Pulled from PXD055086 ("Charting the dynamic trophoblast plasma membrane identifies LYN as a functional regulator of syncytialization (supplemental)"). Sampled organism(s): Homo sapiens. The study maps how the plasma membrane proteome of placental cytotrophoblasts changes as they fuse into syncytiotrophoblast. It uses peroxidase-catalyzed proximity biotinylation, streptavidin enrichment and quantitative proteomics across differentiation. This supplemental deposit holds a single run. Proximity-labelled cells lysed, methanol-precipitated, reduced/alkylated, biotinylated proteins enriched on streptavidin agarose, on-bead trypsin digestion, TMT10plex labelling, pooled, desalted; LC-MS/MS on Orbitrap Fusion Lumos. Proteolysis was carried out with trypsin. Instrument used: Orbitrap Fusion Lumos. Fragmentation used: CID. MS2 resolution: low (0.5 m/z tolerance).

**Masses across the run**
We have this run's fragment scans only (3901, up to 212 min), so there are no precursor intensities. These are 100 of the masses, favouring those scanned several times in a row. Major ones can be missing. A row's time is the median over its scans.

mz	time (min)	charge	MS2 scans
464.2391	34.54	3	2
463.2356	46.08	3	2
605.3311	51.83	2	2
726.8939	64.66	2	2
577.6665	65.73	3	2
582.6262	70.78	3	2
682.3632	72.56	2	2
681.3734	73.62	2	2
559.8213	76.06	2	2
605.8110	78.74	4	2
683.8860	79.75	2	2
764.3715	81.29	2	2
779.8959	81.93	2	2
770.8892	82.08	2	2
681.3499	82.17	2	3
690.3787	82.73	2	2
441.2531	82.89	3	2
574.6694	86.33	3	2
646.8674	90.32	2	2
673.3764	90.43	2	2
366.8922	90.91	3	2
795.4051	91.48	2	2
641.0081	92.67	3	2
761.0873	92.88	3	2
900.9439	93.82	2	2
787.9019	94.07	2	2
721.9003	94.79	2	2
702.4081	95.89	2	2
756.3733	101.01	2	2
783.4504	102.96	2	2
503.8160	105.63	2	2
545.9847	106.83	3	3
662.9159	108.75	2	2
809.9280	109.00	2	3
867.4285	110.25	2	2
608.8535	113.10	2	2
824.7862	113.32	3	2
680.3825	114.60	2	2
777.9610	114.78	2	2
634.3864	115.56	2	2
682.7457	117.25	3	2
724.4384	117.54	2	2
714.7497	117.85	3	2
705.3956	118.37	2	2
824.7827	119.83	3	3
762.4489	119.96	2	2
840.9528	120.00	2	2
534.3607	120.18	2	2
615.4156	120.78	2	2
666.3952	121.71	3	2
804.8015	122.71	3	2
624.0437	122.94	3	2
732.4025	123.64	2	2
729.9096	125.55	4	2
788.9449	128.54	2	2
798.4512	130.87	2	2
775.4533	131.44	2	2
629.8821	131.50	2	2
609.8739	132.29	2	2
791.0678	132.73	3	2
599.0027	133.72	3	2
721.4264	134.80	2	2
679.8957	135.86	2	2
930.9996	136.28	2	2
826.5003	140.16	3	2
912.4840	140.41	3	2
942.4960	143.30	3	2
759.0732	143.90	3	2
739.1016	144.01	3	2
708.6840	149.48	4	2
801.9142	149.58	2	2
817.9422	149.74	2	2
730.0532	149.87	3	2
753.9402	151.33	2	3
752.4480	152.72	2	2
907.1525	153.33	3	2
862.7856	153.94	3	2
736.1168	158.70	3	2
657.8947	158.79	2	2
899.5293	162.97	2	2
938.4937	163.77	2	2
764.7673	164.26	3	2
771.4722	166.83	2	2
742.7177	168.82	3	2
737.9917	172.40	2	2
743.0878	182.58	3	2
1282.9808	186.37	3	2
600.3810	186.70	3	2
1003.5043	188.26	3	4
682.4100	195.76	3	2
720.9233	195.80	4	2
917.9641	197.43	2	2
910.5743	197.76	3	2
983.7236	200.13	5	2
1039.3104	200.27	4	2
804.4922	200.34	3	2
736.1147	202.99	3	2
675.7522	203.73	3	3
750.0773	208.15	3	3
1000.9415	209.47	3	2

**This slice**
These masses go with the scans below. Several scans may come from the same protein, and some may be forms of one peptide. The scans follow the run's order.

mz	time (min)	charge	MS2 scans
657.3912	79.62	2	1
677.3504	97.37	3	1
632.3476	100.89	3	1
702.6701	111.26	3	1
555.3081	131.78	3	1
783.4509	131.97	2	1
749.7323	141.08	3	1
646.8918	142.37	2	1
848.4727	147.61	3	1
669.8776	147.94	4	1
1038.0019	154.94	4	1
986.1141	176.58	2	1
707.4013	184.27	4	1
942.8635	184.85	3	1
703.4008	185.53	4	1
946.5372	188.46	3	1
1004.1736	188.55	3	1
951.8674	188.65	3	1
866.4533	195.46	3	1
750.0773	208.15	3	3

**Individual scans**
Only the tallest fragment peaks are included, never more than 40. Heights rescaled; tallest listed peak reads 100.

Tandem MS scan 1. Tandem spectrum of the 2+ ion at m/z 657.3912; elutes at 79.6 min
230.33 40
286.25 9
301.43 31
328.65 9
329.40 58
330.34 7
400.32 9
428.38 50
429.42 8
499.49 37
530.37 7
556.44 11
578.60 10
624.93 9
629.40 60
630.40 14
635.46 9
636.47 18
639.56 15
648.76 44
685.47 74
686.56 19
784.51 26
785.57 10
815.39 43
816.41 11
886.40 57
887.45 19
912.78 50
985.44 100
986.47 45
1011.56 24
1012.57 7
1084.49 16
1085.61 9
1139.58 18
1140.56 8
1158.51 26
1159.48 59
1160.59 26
Annotation: {"y(2)-NH3": 286.25, "a(1)": 301.43, "b(1)": 329.40, "a(2)": 400.32, "b(2)": 428.38, "b(2) M+1": 429.42, "b(3)": 499.49, "y(4)": 530.37, "b(4)": 556.44, "y(5)": 629.40, "y(5) M+1": 630.40, "parent-H2O++": 648.76, "b(5)": 685.47, "b(5) M+1": 686.56, "b(6)": 784.51, "b(6) M+1": 785.57, "y(7)": 815.39, "y(7) M+1": 816.41, "y(8)": 886.40, "y(8) M+1": 887.45, "b(7)": 912.78, "y(9)": 985.44, "y(9) M+1": 986.47, "b(8)": 1011.56, "b(8) M+1": 1012.57, "b(9)": 1139.58, "b(9) M+1": 1140.56}
Peptide matches:
1. (+229.16)-VVAGEVQVQR (prob. 99%)
Source protein: Immunoglobulin superfamily member 8 (IGSF8, Q969P0)

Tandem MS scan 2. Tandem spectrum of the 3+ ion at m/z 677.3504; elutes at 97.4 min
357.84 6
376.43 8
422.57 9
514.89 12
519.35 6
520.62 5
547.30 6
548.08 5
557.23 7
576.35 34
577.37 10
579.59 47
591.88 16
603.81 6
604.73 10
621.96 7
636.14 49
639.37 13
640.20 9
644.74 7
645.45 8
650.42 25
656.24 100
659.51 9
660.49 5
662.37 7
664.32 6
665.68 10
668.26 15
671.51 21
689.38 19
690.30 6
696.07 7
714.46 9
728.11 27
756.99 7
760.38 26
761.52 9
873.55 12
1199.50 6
Annotation: {"b(4)++": 357.84, "b(5)++": 422.57, "b(7)++": 514.89, "y(4)": 519.35, "y(5)": 576.35, "b(8)++": 579.59, "b(9)++": 636.14, "b(10)-H2O++": 662.37, "y(6)": 689.38, "y(6) M+1": 690.30, "b(4)": 714.46, "b(11)++": 728.11, "y(7)": 760.38, "y(7) M+1": 761.52, "y(8)": 873.55}
Peptide matches:
1. (+229.16)-M(+15.99)TVHEGQELALGC(+57.02)LAR (prob. 99%)
Source protein: Immunoglobulin superfamily member 8 (IGSF8, Q969P0)

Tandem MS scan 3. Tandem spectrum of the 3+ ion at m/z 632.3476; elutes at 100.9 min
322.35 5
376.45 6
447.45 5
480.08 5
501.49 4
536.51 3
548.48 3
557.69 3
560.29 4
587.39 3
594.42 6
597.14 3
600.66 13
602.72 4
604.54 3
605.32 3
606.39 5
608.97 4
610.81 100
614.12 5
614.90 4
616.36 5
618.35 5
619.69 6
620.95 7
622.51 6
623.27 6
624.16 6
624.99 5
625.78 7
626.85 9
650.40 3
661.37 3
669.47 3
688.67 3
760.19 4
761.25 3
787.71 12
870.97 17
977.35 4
Annotation: {"b(7)++": 622.51, "b(10)++": 787.71}
Peptide matches:
1. (+229.16)-DK(+229.16)VAELENSEFR (prob. 90%)
Source protein: Lymphocyte function-associated antigen 3 (CD58, P19256)

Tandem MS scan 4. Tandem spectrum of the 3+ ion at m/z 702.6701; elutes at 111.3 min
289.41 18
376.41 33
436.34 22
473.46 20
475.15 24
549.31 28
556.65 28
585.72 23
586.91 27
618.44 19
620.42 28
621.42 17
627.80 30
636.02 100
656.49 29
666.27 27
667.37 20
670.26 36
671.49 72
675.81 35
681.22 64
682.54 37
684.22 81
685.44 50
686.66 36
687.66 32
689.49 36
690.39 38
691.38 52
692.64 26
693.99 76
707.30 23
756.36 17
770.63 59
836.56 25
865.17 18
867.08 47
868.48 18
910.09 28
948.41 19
Annotation: {"y(3)": 289.41, "y(4)": 436.34, "y(5)": 549.31, "b(3)": 618.44, "y(6) or b(8)++": 620.42, "b(9)-H2O++": 691.38, "y(7)": 707.30, "b(11)-H2O++": 770.63, "b(6)": 948.41}
Peptide matches:
1. (+229.16)-FIQSQDYQC(+57.02)SALM(+15.99)GGR (prob. 99%)
Source protein: Macrophage colony-stimulating factor 1 receptor (CSF1R, P07333)

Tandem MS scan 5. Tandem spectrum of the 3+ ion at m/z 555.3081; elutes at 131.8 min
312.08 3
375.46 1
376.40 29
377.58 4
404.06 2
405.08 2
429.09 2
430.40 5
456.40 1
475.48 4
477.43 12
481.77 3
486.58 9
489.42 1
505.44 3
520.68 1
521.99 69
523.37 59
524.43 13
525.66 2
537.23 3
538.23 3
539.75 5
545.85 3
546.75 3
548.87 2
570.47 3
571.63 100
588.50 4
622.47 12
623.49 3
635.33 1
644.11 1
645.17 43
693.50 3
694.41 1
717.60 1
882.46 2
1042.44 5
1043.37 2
Annotation: {"y(1)": 376.40, "y(1) M+1": 377.58, "y(5)++": 429.09, "b(6)-H2O++": 477.43, "b(6)++": 486.58, "y(2)-H2O": 505.44, "b(7)++": 521.99, "y(2)": 523.37, "y(2) M+1": 524.43, "y(7)++": 545.85, "b(8)++": 571.63, "y(3)": 622.47, "y(3) M+1": 623.49, "b(9)++": 645.17, "y(4)": 693.50, "y(4) M+1": 694.41, "b(7)": 1042.44, "b(7) M+1": 1043.37}
Peptide matches:
1. (+229.16)-DTQFSYAVFK(+229.16) (prob. 99%)
Source protein: Immunoglobulin superfamily member 8 (IGSF8, Q969P0)

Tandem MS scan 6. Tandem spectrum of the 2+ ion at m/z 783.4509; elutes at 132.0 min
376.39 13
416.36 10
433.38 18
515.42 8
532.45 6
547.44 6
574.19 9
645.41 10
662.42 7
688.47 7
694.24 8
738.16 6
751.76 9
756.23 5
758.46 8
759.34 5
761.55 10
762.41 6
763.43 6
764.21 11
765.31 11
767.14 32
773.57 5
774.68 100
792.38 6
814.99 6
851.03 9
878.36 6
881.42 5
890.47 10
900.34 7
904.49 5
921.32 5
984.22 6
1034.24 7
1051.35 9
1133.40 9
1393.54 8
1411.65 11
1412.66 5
Annotation: {"y(1)": 376.39, "b(2)": 416.36, "y(2)": 433.38, "b(5)": 645.41, "b(6)": 792.38}
Peptide matches:
1. (+229.16)-DAATGFLLDGK(+229.16) (prob. 99%)
Source protein: Serine/threonine-protein kinase 11-interacting protein (STK11IP, Q8N1F8)

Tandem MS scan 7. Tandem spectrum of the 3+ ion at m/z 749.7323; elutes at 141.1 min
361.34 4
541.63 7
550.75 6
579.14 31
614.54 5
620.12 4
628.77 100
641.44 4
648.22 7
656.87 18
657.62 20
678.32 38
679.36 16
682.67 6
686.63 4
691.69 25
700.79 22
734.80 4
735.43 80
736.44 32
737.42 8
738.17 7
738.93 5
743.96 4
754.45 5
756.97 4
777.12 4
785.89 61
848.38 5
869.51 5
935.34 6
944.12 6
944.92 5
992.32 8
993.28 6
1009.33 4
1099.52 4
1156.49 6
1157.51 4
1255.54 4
Annotation: {"y(3)": 361.34, "b(10)++": 628.77, "b(4)": 641.44, "b(11)++": 656.87, "y(6)": 678.32, "y(6) M+1": 679.36, "b(12)++": 700.79, "y(7)": 735.43, "y(7) M+1": 736.44, "parent-H2O+++": 743.96, "b(5)": 754.45, "b(13)++": 756.97, "b(14)++": 785.89, "y(8)": 848.38, "b(6)": 869.51, "y(9)": 935.34, "y(10)": 992.32, "y(10) M+1": 993.28, "b(8)": 1099.52, "b(9)": 1156.49, "b(9) M+1": 1157.51, "b(10)": 1255.54}
Peptide matches:
1. (+229.16)-LVAQLDTEGVGSLGPGYEGR (prob. 99%)
Source protein: Immunoglobulin superfamily member 8 (IGSF8, Q969P0)

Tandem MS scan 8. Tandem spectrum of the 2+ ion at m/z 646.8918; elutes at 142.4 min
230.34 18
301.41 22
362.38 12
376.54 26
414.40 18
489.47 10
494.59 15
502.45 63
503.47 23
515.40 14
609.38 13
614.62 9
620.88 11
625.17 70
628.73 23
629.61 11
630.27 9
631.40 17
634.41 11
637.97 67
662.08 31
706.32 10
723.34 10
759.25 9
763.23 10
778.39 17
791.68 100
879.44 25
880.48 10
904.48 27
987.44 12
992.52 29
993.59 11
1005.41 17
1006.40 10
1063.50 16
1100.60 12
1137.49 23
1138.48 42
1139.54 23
Annotation: {"b(1)": 301.41, "b(2)": 414.40, "y(4)": 502.45, "y(4) M+1": 503.47, "b(3)": 515.40, "y(5)": 631.40, "a(4)": 634.41, "parent-H2O++": 637.97, "y(6)": 778.39, "b(5)": 791.68, "y(7)": 879.44, "y(7) M+1": 880.48, "b(6)": 904.48, "b(7)-H2O": 987.44, "y(8)": 992.52, "y(8) M+1": 993.59, "b(7)": 1005.41, "b(7) M+1": 1006.40, "b(8)-H2O": 1100.60}
Peptide matches:
1. (+229.16)-ALTFELTLR (prob. 99%)
Source protein: Macrophage colony-stimulating factor 1 receptor (CSF1R, P07333)

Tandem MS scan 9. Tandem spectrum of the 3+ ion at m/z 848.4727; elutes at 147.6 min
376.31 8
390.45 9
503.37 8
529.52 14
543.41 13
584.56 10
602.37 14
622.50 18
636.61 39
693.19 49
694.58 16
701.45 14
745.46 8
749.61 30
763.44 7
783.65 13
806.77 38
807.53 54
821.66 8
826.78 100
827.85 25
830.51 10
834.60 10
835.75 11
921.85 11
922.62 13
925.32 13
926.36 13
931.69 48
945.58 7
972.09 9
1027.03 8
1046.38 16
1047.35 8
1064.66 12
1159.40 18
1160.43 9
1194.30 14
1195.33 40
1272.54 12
Annotation: {"y(1)": 376.31, "y(10)++ or b(9)++": 636.61, "b(10)++": 693.19, "y(5)": 745.46, "b(11)++": 749.61, "y(7)": 945.58, "y(16)++ or b(6)": 972.09, "y(8)": 1046.38, "y(8) M+1": 1047.35, "y(9)": 1159.40, "y(9) M+1": 1160.43, "y(10)": 1272.54}
Peptide matches:
1. (+229.16)-EQNEELNGQIITLSIQGAK(+229.16) (prob. 90%)
Source protein: Rab11 family-interacting protein 3 (RAB11FIP3, O75154)

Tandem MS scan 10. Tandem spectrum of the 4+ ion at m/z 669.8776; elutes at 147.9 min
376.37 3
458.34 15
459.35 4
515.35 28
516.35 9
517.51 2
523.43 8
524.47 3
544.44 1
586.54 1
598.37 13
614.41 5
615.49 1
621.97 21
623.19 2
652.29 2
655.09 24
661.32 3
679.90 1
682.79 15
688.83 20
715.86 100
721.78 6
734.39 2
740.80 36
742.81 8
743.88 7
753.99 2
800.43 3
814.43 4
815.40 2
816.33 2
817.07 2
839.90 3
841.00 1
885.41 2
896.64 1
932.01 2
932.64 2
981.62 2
Annotation: {"y(4)": 458.34, "y(4) M+1": 459.35, "y(5)": 515.35, "y(5) M+1": 516.35, "y(12)-H2O++": 598.37, "y(6)": 614.41, "y(6) M+1": 615.49, "y(8)": 814.43, "y(8) M+1": 815.40, "b(16)++": 932.01}
Peptide matches:
1. (+229.16)-AVLAHVDVQTLSSQLAVTVGPGER (prob. 90%)
Source protein: Immunoglobulin superfamily member 8 (IGSF8, Q969P0)

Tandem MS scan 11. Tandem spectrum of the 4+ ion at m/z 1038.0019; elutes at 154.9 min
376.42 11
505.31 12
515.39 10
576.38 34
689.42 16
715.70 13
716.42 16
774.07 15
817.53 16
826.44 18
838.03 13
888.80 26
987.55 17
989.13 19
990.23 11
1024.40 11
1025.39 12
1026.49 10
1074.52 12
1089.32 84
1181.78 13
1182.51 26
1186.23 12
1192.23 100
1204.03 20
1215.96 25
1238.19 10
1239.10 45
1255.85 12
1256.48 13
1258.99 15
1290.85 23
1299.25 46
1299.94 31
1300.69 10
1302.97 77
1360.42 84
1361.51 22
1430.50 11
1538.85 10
Annotation: {"y(1)": 376.42, "y(2)": 505.31, "y(3)": 576.38, "y(4)": 689.42, "y(5)": 817.53, "y(6)": 888.80, "b(18)++": 989.13, "b(19)++": 1024.40, "y(7)": 1074.52, "b(20)++": 1089.32, "b(21)++": 1182.51, "b(23)++": 1302.97, "b(24)++": 1360.42}
Peptide matches:
1. (+229.16)-MVVGGAQAGDAGTYHC(+57.02)TAAEWIQDPDGSWAQIAEK(+229.16) (prob. 90%)
Source protein: Immunoglobulin superfamily member 8 (IGSF8, Q969P0)

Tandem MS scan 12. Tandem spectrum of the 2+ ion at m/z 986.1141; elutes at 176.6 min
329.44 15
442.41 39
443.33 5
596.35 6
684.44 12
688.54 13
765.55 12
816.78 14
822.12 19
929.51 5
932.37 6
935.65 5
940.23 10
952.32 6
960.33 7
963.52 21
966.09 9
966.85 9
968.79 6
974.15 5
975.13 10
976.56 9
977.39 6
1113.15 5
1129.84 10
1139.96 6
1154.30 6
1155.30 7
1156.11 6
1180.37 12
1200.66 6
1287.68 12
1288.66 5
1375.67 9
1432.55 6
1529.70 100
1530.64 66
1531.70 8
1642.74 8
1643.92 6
Annotation: {"b(2)": 442.41, "b(2) M+1": 443.33, "b(4)": 596.35, "y(6)": 684.44, "y(13)++": 688.54, "y(15)++": 765.55, "y(16)++": 822.12, "b(11)": 1287.68, "b(11) M+1": 1288.66, "y(13)": 1375.67, "y(14)": 1432.55, "y(15)": 1529.70, "y(15) M+1": 1530.64, "y(16)": 1642.74, "y(16) M+1": 1643.92}
Peptide matches:
1. (+229.16)-VIPGPPALTLVPAELVR (prob. 90%)
Source protein: Macrophage colony-stimulating factor 1 receptor (CSF1R, P07333)

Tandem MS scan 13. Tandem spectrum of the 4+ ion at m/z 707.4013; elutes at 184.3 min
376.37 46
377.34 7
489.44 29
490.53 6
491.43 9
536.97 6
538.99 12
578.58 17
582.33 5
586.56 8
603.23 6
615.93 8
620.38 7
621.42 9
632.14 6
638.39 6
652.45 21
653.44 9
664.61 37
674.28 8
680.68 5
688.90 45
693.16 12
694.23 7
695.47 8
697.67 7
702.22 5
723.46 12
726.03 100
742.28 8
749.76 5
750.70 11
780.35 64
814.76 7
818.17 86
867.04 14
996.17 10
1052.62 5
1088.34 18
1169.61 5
Annotation: {"y(1)": 376.37, "y(1) M+1": 377.34, "y(2)": 489.44, "y(2) M+1": 490.53, "b(7)++ or y(7)-H2O++": 538.99, "b(9)++": 632.14, "y(3)": 652.45, "y(3) M+1": 653.44, "y(4)": 723.46, "b(11)++ or y(11)-H2O++": 867.04, "b(13)++": 996.17, "b(14)++": 1052.62, "b(15)++": 1088.34, "b(16)++": 1169.61}
Peptide matches:
1. (+229.16)-TDLEM(+15.99)QIEGLK(+229.16)EELAYLK(+229.16) (prob. 90%)
Source protein: Keratin, type I cytoskeletal 19 (KRT19, P08727) (or a close relative)

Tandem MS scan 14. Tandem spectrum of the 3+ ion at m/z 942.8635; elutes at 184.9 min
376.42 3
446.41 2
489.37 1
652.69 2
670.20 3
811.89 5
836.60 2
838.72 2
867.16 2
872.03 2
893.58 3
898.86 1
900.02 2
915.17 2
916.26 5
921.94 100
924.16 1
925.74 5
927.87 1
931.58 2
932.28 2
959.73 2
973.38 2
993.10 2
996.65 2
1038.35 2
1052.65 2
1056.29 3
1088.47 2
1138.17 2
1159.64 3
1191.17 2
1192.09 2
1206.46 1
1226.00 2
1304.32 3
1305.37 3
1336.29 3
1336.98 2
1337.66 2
The same neutral mass as scan 13, at another charge. Shared peaks include that scan's b(14)++, b(15)++, y(1) and y(3).
Annotation: {"y(1)": 376.42, "y(3)": 652.69, "y(10)++": 811.89, "b(14)++": 1052.65, "b(15)++": 1088.47, "y(16)++": 1191.17}
Peptide matches:
1. (+229.16)-TDLEM(+15.99)QIEGLK(+229.16)EELAYLK(+229.16) (prob. 90%)
Source protein: Keratin, type I cytoskeletal 19 (KRT19, P08727) (or a close relative)

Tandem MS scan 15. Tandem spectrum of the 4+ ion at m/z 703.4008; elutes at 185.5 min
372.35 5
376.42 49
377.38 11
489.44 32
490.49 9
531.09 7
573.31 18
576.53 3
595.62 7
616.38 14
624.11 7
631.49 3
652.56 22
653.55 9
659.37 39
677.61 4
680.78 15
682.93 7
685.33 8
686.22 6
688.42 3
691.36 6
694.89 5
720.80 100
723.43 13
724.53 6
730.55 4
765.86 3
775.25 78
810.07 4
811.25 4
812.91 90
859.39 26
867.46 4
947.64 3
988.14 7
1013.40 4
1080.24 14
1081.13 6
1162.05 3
Against scan 14, this peptide measures about 15.99 Da lighter. Shared peaks include scan 14's y(1) and y(3). Shifted by that mass, divided by the ion's charge: that scan's b(15)++ to 1080.24.
Annotation: {"y(1)": 376.42, "y(1) M+1": 377.38, "y(2)": 489.44, "y(2) M+1": 490.49, "b(9)++": 624.11, "y(3)": 652.56, "y(3) M+1": 653.55, "b(10)++": 680.78, "b(4)": 688.42, "y(4)": 723.43, "y(4) M+1": 724.53, "b(11)++": 859.39, "b(15)++": 1080.24, "b(16)++": 1162.05}
Peptide matches:
1. (+229.16)-TDLEMQIEGLK(+229.16)EELAYLK(+229.16) (prob. 99%)
Source protein: Keratin, type I cytoskeletal 19 (KRT19, P08727) (or a close relative)

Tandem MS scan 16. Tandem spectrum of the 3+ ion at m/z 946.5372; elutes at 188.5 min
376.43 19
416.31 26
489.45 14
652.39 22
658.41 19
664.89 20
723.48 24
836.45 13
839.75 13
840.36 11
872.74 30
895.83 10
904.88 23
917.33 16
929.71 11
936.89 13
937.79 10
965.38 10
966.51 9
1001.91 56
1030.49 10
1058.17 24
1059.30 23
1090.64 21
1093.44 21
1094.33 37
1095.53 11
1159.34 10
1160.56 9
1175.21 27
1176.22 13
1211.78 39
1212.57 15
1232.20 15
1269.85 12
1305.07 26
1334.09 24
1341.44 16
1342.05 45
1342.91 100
Annotation: {"y(1)": 376.43, "b(2)": 416.31, "y(2)": 489.45, "y(3)": 652.39, "b(4)": 658.41, "y(4)": 723.48, "y(5)": 836.45, "y(10)++": 840.36, "b(11)++": 872.74, "y(11)++": 904.88, "b(6)": 917.33, "b(12)++": 936.89, "y(6)": 965.38, "b(13)++": 1001.91, "b(7)": 1030.49, "b(14)++": 1058.17, "y(14)++": 1090.64, "b(15)++": 1093.44, "b(16)++": 1175.21, "y(16)++": 1211.78}
Peptide matches:
1. (+229.16)-ADLEMQIENLK(+229.16)EELAYLK(+229.16) (prob. 99%)
Source protein: Keratin, type I cytoskeletal 17 (KRT17, Q04695) (or a close relative), a common contaminant

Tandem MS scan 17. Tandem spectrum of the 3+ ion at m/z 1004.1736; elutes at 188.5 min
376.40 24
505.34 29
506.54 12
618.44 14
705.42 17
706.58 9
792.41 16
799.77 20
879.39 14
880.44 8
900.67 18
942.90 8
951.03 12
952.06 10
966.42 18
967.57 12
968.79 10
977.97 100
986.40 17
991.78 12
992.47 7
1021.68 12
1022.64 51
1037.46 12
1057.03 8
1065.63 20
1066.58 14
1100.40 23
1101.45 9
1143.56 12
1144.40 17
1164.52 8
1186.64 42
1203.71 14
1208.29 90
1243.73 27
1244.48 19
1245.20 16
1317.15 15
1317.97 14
Annotation: {"y(1)": 376.40, "y(2)": 505.34, "b(10)++": 618.44, "b(12)++": 705.42, "b(23)+++ or y(14)-H2O++": 879.39, "b(17)++": 986.40, "y(7)-H2O": 1021.68, "y(7)-NH3": 1022.64, "b(19)++": 1100.40}
Peptide matches:
1. (+42.01)-M(+15.99)ELRC(+57.02)GGLLFSSRFDSGNLAHVEK(+229.16) (prob. 55%)
2. other (prob. 45%)
Source protein: Cytosolic carboxypeptidase-like protein 5 (AGBL5, Q8NDL9), if the peptide is right

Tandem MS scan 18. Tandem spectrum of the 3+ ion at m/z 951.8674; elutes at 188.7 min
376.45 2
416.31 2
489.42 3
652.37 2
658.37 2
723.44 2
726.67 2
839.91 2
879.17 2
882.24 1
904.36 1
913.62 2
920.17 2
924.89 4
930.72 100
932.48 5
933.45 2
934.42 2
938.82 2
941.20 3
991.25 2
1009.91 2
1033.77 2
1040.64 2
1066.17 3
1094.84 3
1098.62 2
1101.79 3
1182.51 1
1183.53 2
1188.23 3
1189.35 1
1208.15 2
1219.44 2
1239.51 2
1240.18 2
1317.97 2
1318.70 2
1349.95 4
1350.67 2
Relative to scan 16, the neutral mass is about 15.99 Da heavier. Recurring here: that scan's b(2), y(1) and y(2). Moved by the same mass, divided by the ion's charge: that scan's b(14)++ to 1066.17, b(15)++ to 1101.79, b(16)++ to 1183.53, y(14)++ to 1098.62.
Annotation: {"y(1)": 376.45, "b(2)": 416.31, "y(2)": 489.42, "y(8)++": 726.67, "b(14)++": 1066.17, "y(7)": 1094.84, "y(14)++": 1098.62, "b(15)++": 1101.79, "b(16)++": 1183.53}
Peptide matches:
1. (+229.16)-ADLEM(+15.99)QIENLK(+229.16)EELAYLK(+229.16) (prob. 99%)
Source protein: Keratin, type I cytoskeletal 17 (KRT17, Q04695) (or a close relative), a common contaminant

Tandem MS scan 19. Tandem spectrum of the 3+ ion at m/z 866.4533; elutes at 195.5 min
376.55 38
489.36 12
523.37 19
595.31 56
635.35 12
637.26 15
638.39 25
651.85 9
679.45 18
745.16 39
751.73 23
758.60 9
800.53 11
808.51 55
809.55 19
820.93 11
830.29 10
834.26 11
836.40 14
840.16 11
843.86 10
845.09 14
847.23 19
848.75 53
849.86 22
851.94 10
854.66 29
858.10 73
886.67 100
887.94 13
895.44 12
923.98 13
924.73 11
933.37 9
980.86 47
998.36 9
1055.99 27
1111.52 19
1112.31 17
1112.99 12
Annotation: {"y(4)++ or y(1)": 376.55, "y(2)": 523.37, "y(3)": 638.39, "b(10)-H2O++": 679.45, "b(11)++": 745.16, "y(5)": 808.51, "y(5) M+1": 809.55, "y(13)++": 836.40, "b(14)-H2O++": 886.67, "b(14)++": 895.44, "b(15)++": 923.98, "b(16)++": 980.86, "b(18)++ or y(18)++": 1111.52}
Peptide matches:
1. (+229.16)-FSEDAFNSTFISTIGIDFK(+229.16) (prob. 65%)
2. (+229.16)-FSDDAFNTTFISTIGIDFK(+229.16) (prob. 25%)
Different peptides fit this precursor.
Source protein: Ras-related protein Rab-8A (RAB8A, P61006), if the peptide is right

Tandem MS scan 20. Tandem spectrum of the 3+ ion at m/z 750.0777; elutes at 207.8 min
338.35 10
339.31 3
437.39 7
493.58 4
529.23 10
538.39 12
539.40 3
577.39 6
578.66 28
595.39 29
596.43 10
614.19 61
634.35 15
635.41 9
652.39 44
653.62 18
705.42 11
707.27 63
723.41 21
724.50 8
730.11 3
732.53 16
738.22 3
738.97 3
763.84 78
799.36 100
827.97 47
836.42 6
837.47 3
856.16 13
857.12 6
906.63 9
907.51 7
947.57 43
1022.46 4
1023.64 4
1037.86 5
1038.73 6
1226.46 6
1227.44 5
Annotation: {"y(2)": 338.35, "y(3)": 437.39, "y(4)": 538.39, "y(4) M+1": 539.40, "y(5)-H2O": 577.39, "b(9)++": 578.66, "y(5)": 595.39, "y(5) M+1": 596.43, "b(10)++": 614.19, "y(6)-H2O": 634.35, "y(6)": 652.39, "y(7)-H2O": 705.42, "b(11)++": 707.27, "y(7)": 723.41, "y(7) M+1": 724.50, "b(12)++": 763.84, "b(13)++": 799.36, "y(8)": 836.42, "y(8) M+1": 837.47, "b(15)++": 856.16, "b(16)++": 906.63, "y(9)": 1022.46, "b(18)++": 1037.86, "b(8)-H2O": 1038.73}
Peptide matches:
1. (+229.16)-EEGVVLEAVAWLAGGTVYR (prob. 99%)
Source protein: Immunoglobulin superfamily member 8 (IGSF8, Q969P0)

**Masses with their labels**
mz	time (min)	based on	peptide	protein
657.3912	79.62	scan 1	(+229.16)-VVAGEVQVQR	IGSF8
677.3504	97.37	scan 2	(+229.16)-M(+15.99)TVHEGQELALGC(+57.02)LAR	IGSF8
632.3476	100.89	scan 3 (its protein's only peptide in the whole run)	(+229.16)-DK(+229.16)VAELENSEFR	CD58 (rests on one peptide)
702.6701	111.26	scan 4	(+229.16)-FIQSQDYQC(+57.02)SALM(+15.99)GGR	CSF1R
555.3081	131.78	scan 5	(+229.16)-DTQFSYAVFK(+229.16)	IGSF8
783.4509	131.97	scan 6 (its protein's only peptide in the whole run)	(+229.16)-DAATGFLLDGK(+229.16)	STK11IP (rests on one peptide)
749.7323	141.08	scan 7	(+229.16)-LVAQLDTEGVGSLGPGYEGR	IGSF8
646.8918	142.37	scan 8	(+229.16)-ALTFELTLR	CSF1R
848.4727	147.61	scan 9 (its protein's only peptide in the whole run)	(+229.16)-EQNEELNGQIITLSIQGAK(+229.16)	RAB11FIP3 (rests on one peptide)
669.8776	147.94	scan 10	(+229.16)-AVLAHVDVQTLSSQLAVTVGPGER	IGSF8
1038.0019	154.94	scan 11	(+229.16)-MVVGGAQAGDAGTYHC(+57.02)TAAEWIQDPDGSWAQIAEK(+229.16)	IGSF8
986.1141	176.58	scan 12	(+229.16)-VIPGPPALTLVPAELVR	CSF1R
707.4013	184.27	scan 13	(+229.16)-TDLEM(+15.99)QIEGLK(+229.16)EELAYLK(+229.16)	KRT19 (or a close relative)
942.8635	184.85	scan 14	(+229.16)-TDLEM(+15.99)QIEGLK(+229.16)EELAYLK(+229.16)	KRT19 (or a close relative)
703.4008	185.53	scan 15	(+229.16)-TDLEMQIEGLK(+229.16)EELAYLK(+229.16)	KRT19 (or a close relative)
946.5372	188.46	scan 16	(+229.16)-ADLEMQIENLK(+229.16)EELAYLK(+229.16)	KRT17 (or a close relative), a contaminant
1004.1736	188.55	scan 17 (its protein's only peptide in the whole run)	(+42.01)-M(+15.99)ELRC(+57.02)GGLLFSSRFDSGNLAHVEK(+229.16) (uncertain)	AGBL5, if the peptide is right (rests on one peptide)
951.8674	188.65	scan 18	(+229.16)-ADLEM(+15.99)QIENLK(+229.16)EELAYLK(+229.16)	KRT17 (or a close relative), a contaminant
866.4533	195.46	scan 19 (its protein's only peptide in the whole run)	(+229.16)-FSEDAFNSTFISTIGIDFK(+229.16) (uncertain)	RAB8A, if the peptide is right (rests on one peptide)
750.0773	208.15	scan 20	(+229.16)-EEGVVLEAVAWLAGGTVYR	IGSF8

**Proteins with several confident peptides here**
- Scans 1, 2, 5, 7, 10, 11 and 20: 7 peptides of Immunoglobulin superfamily member 8 (IGSF8, Q969P0). These scans cover residues 83-92, 95-104, 174-189, 255-289, 291-314, 358-377 and 436-454 of its 613 residues.
- Scans 4, 8 and 12: 3 peptides of Macrophage colony-stimulating factor 1 receptor (CSF1R, P07333). These scans cover residues 169-184, 198-214 and 391-399 of its 972 residues.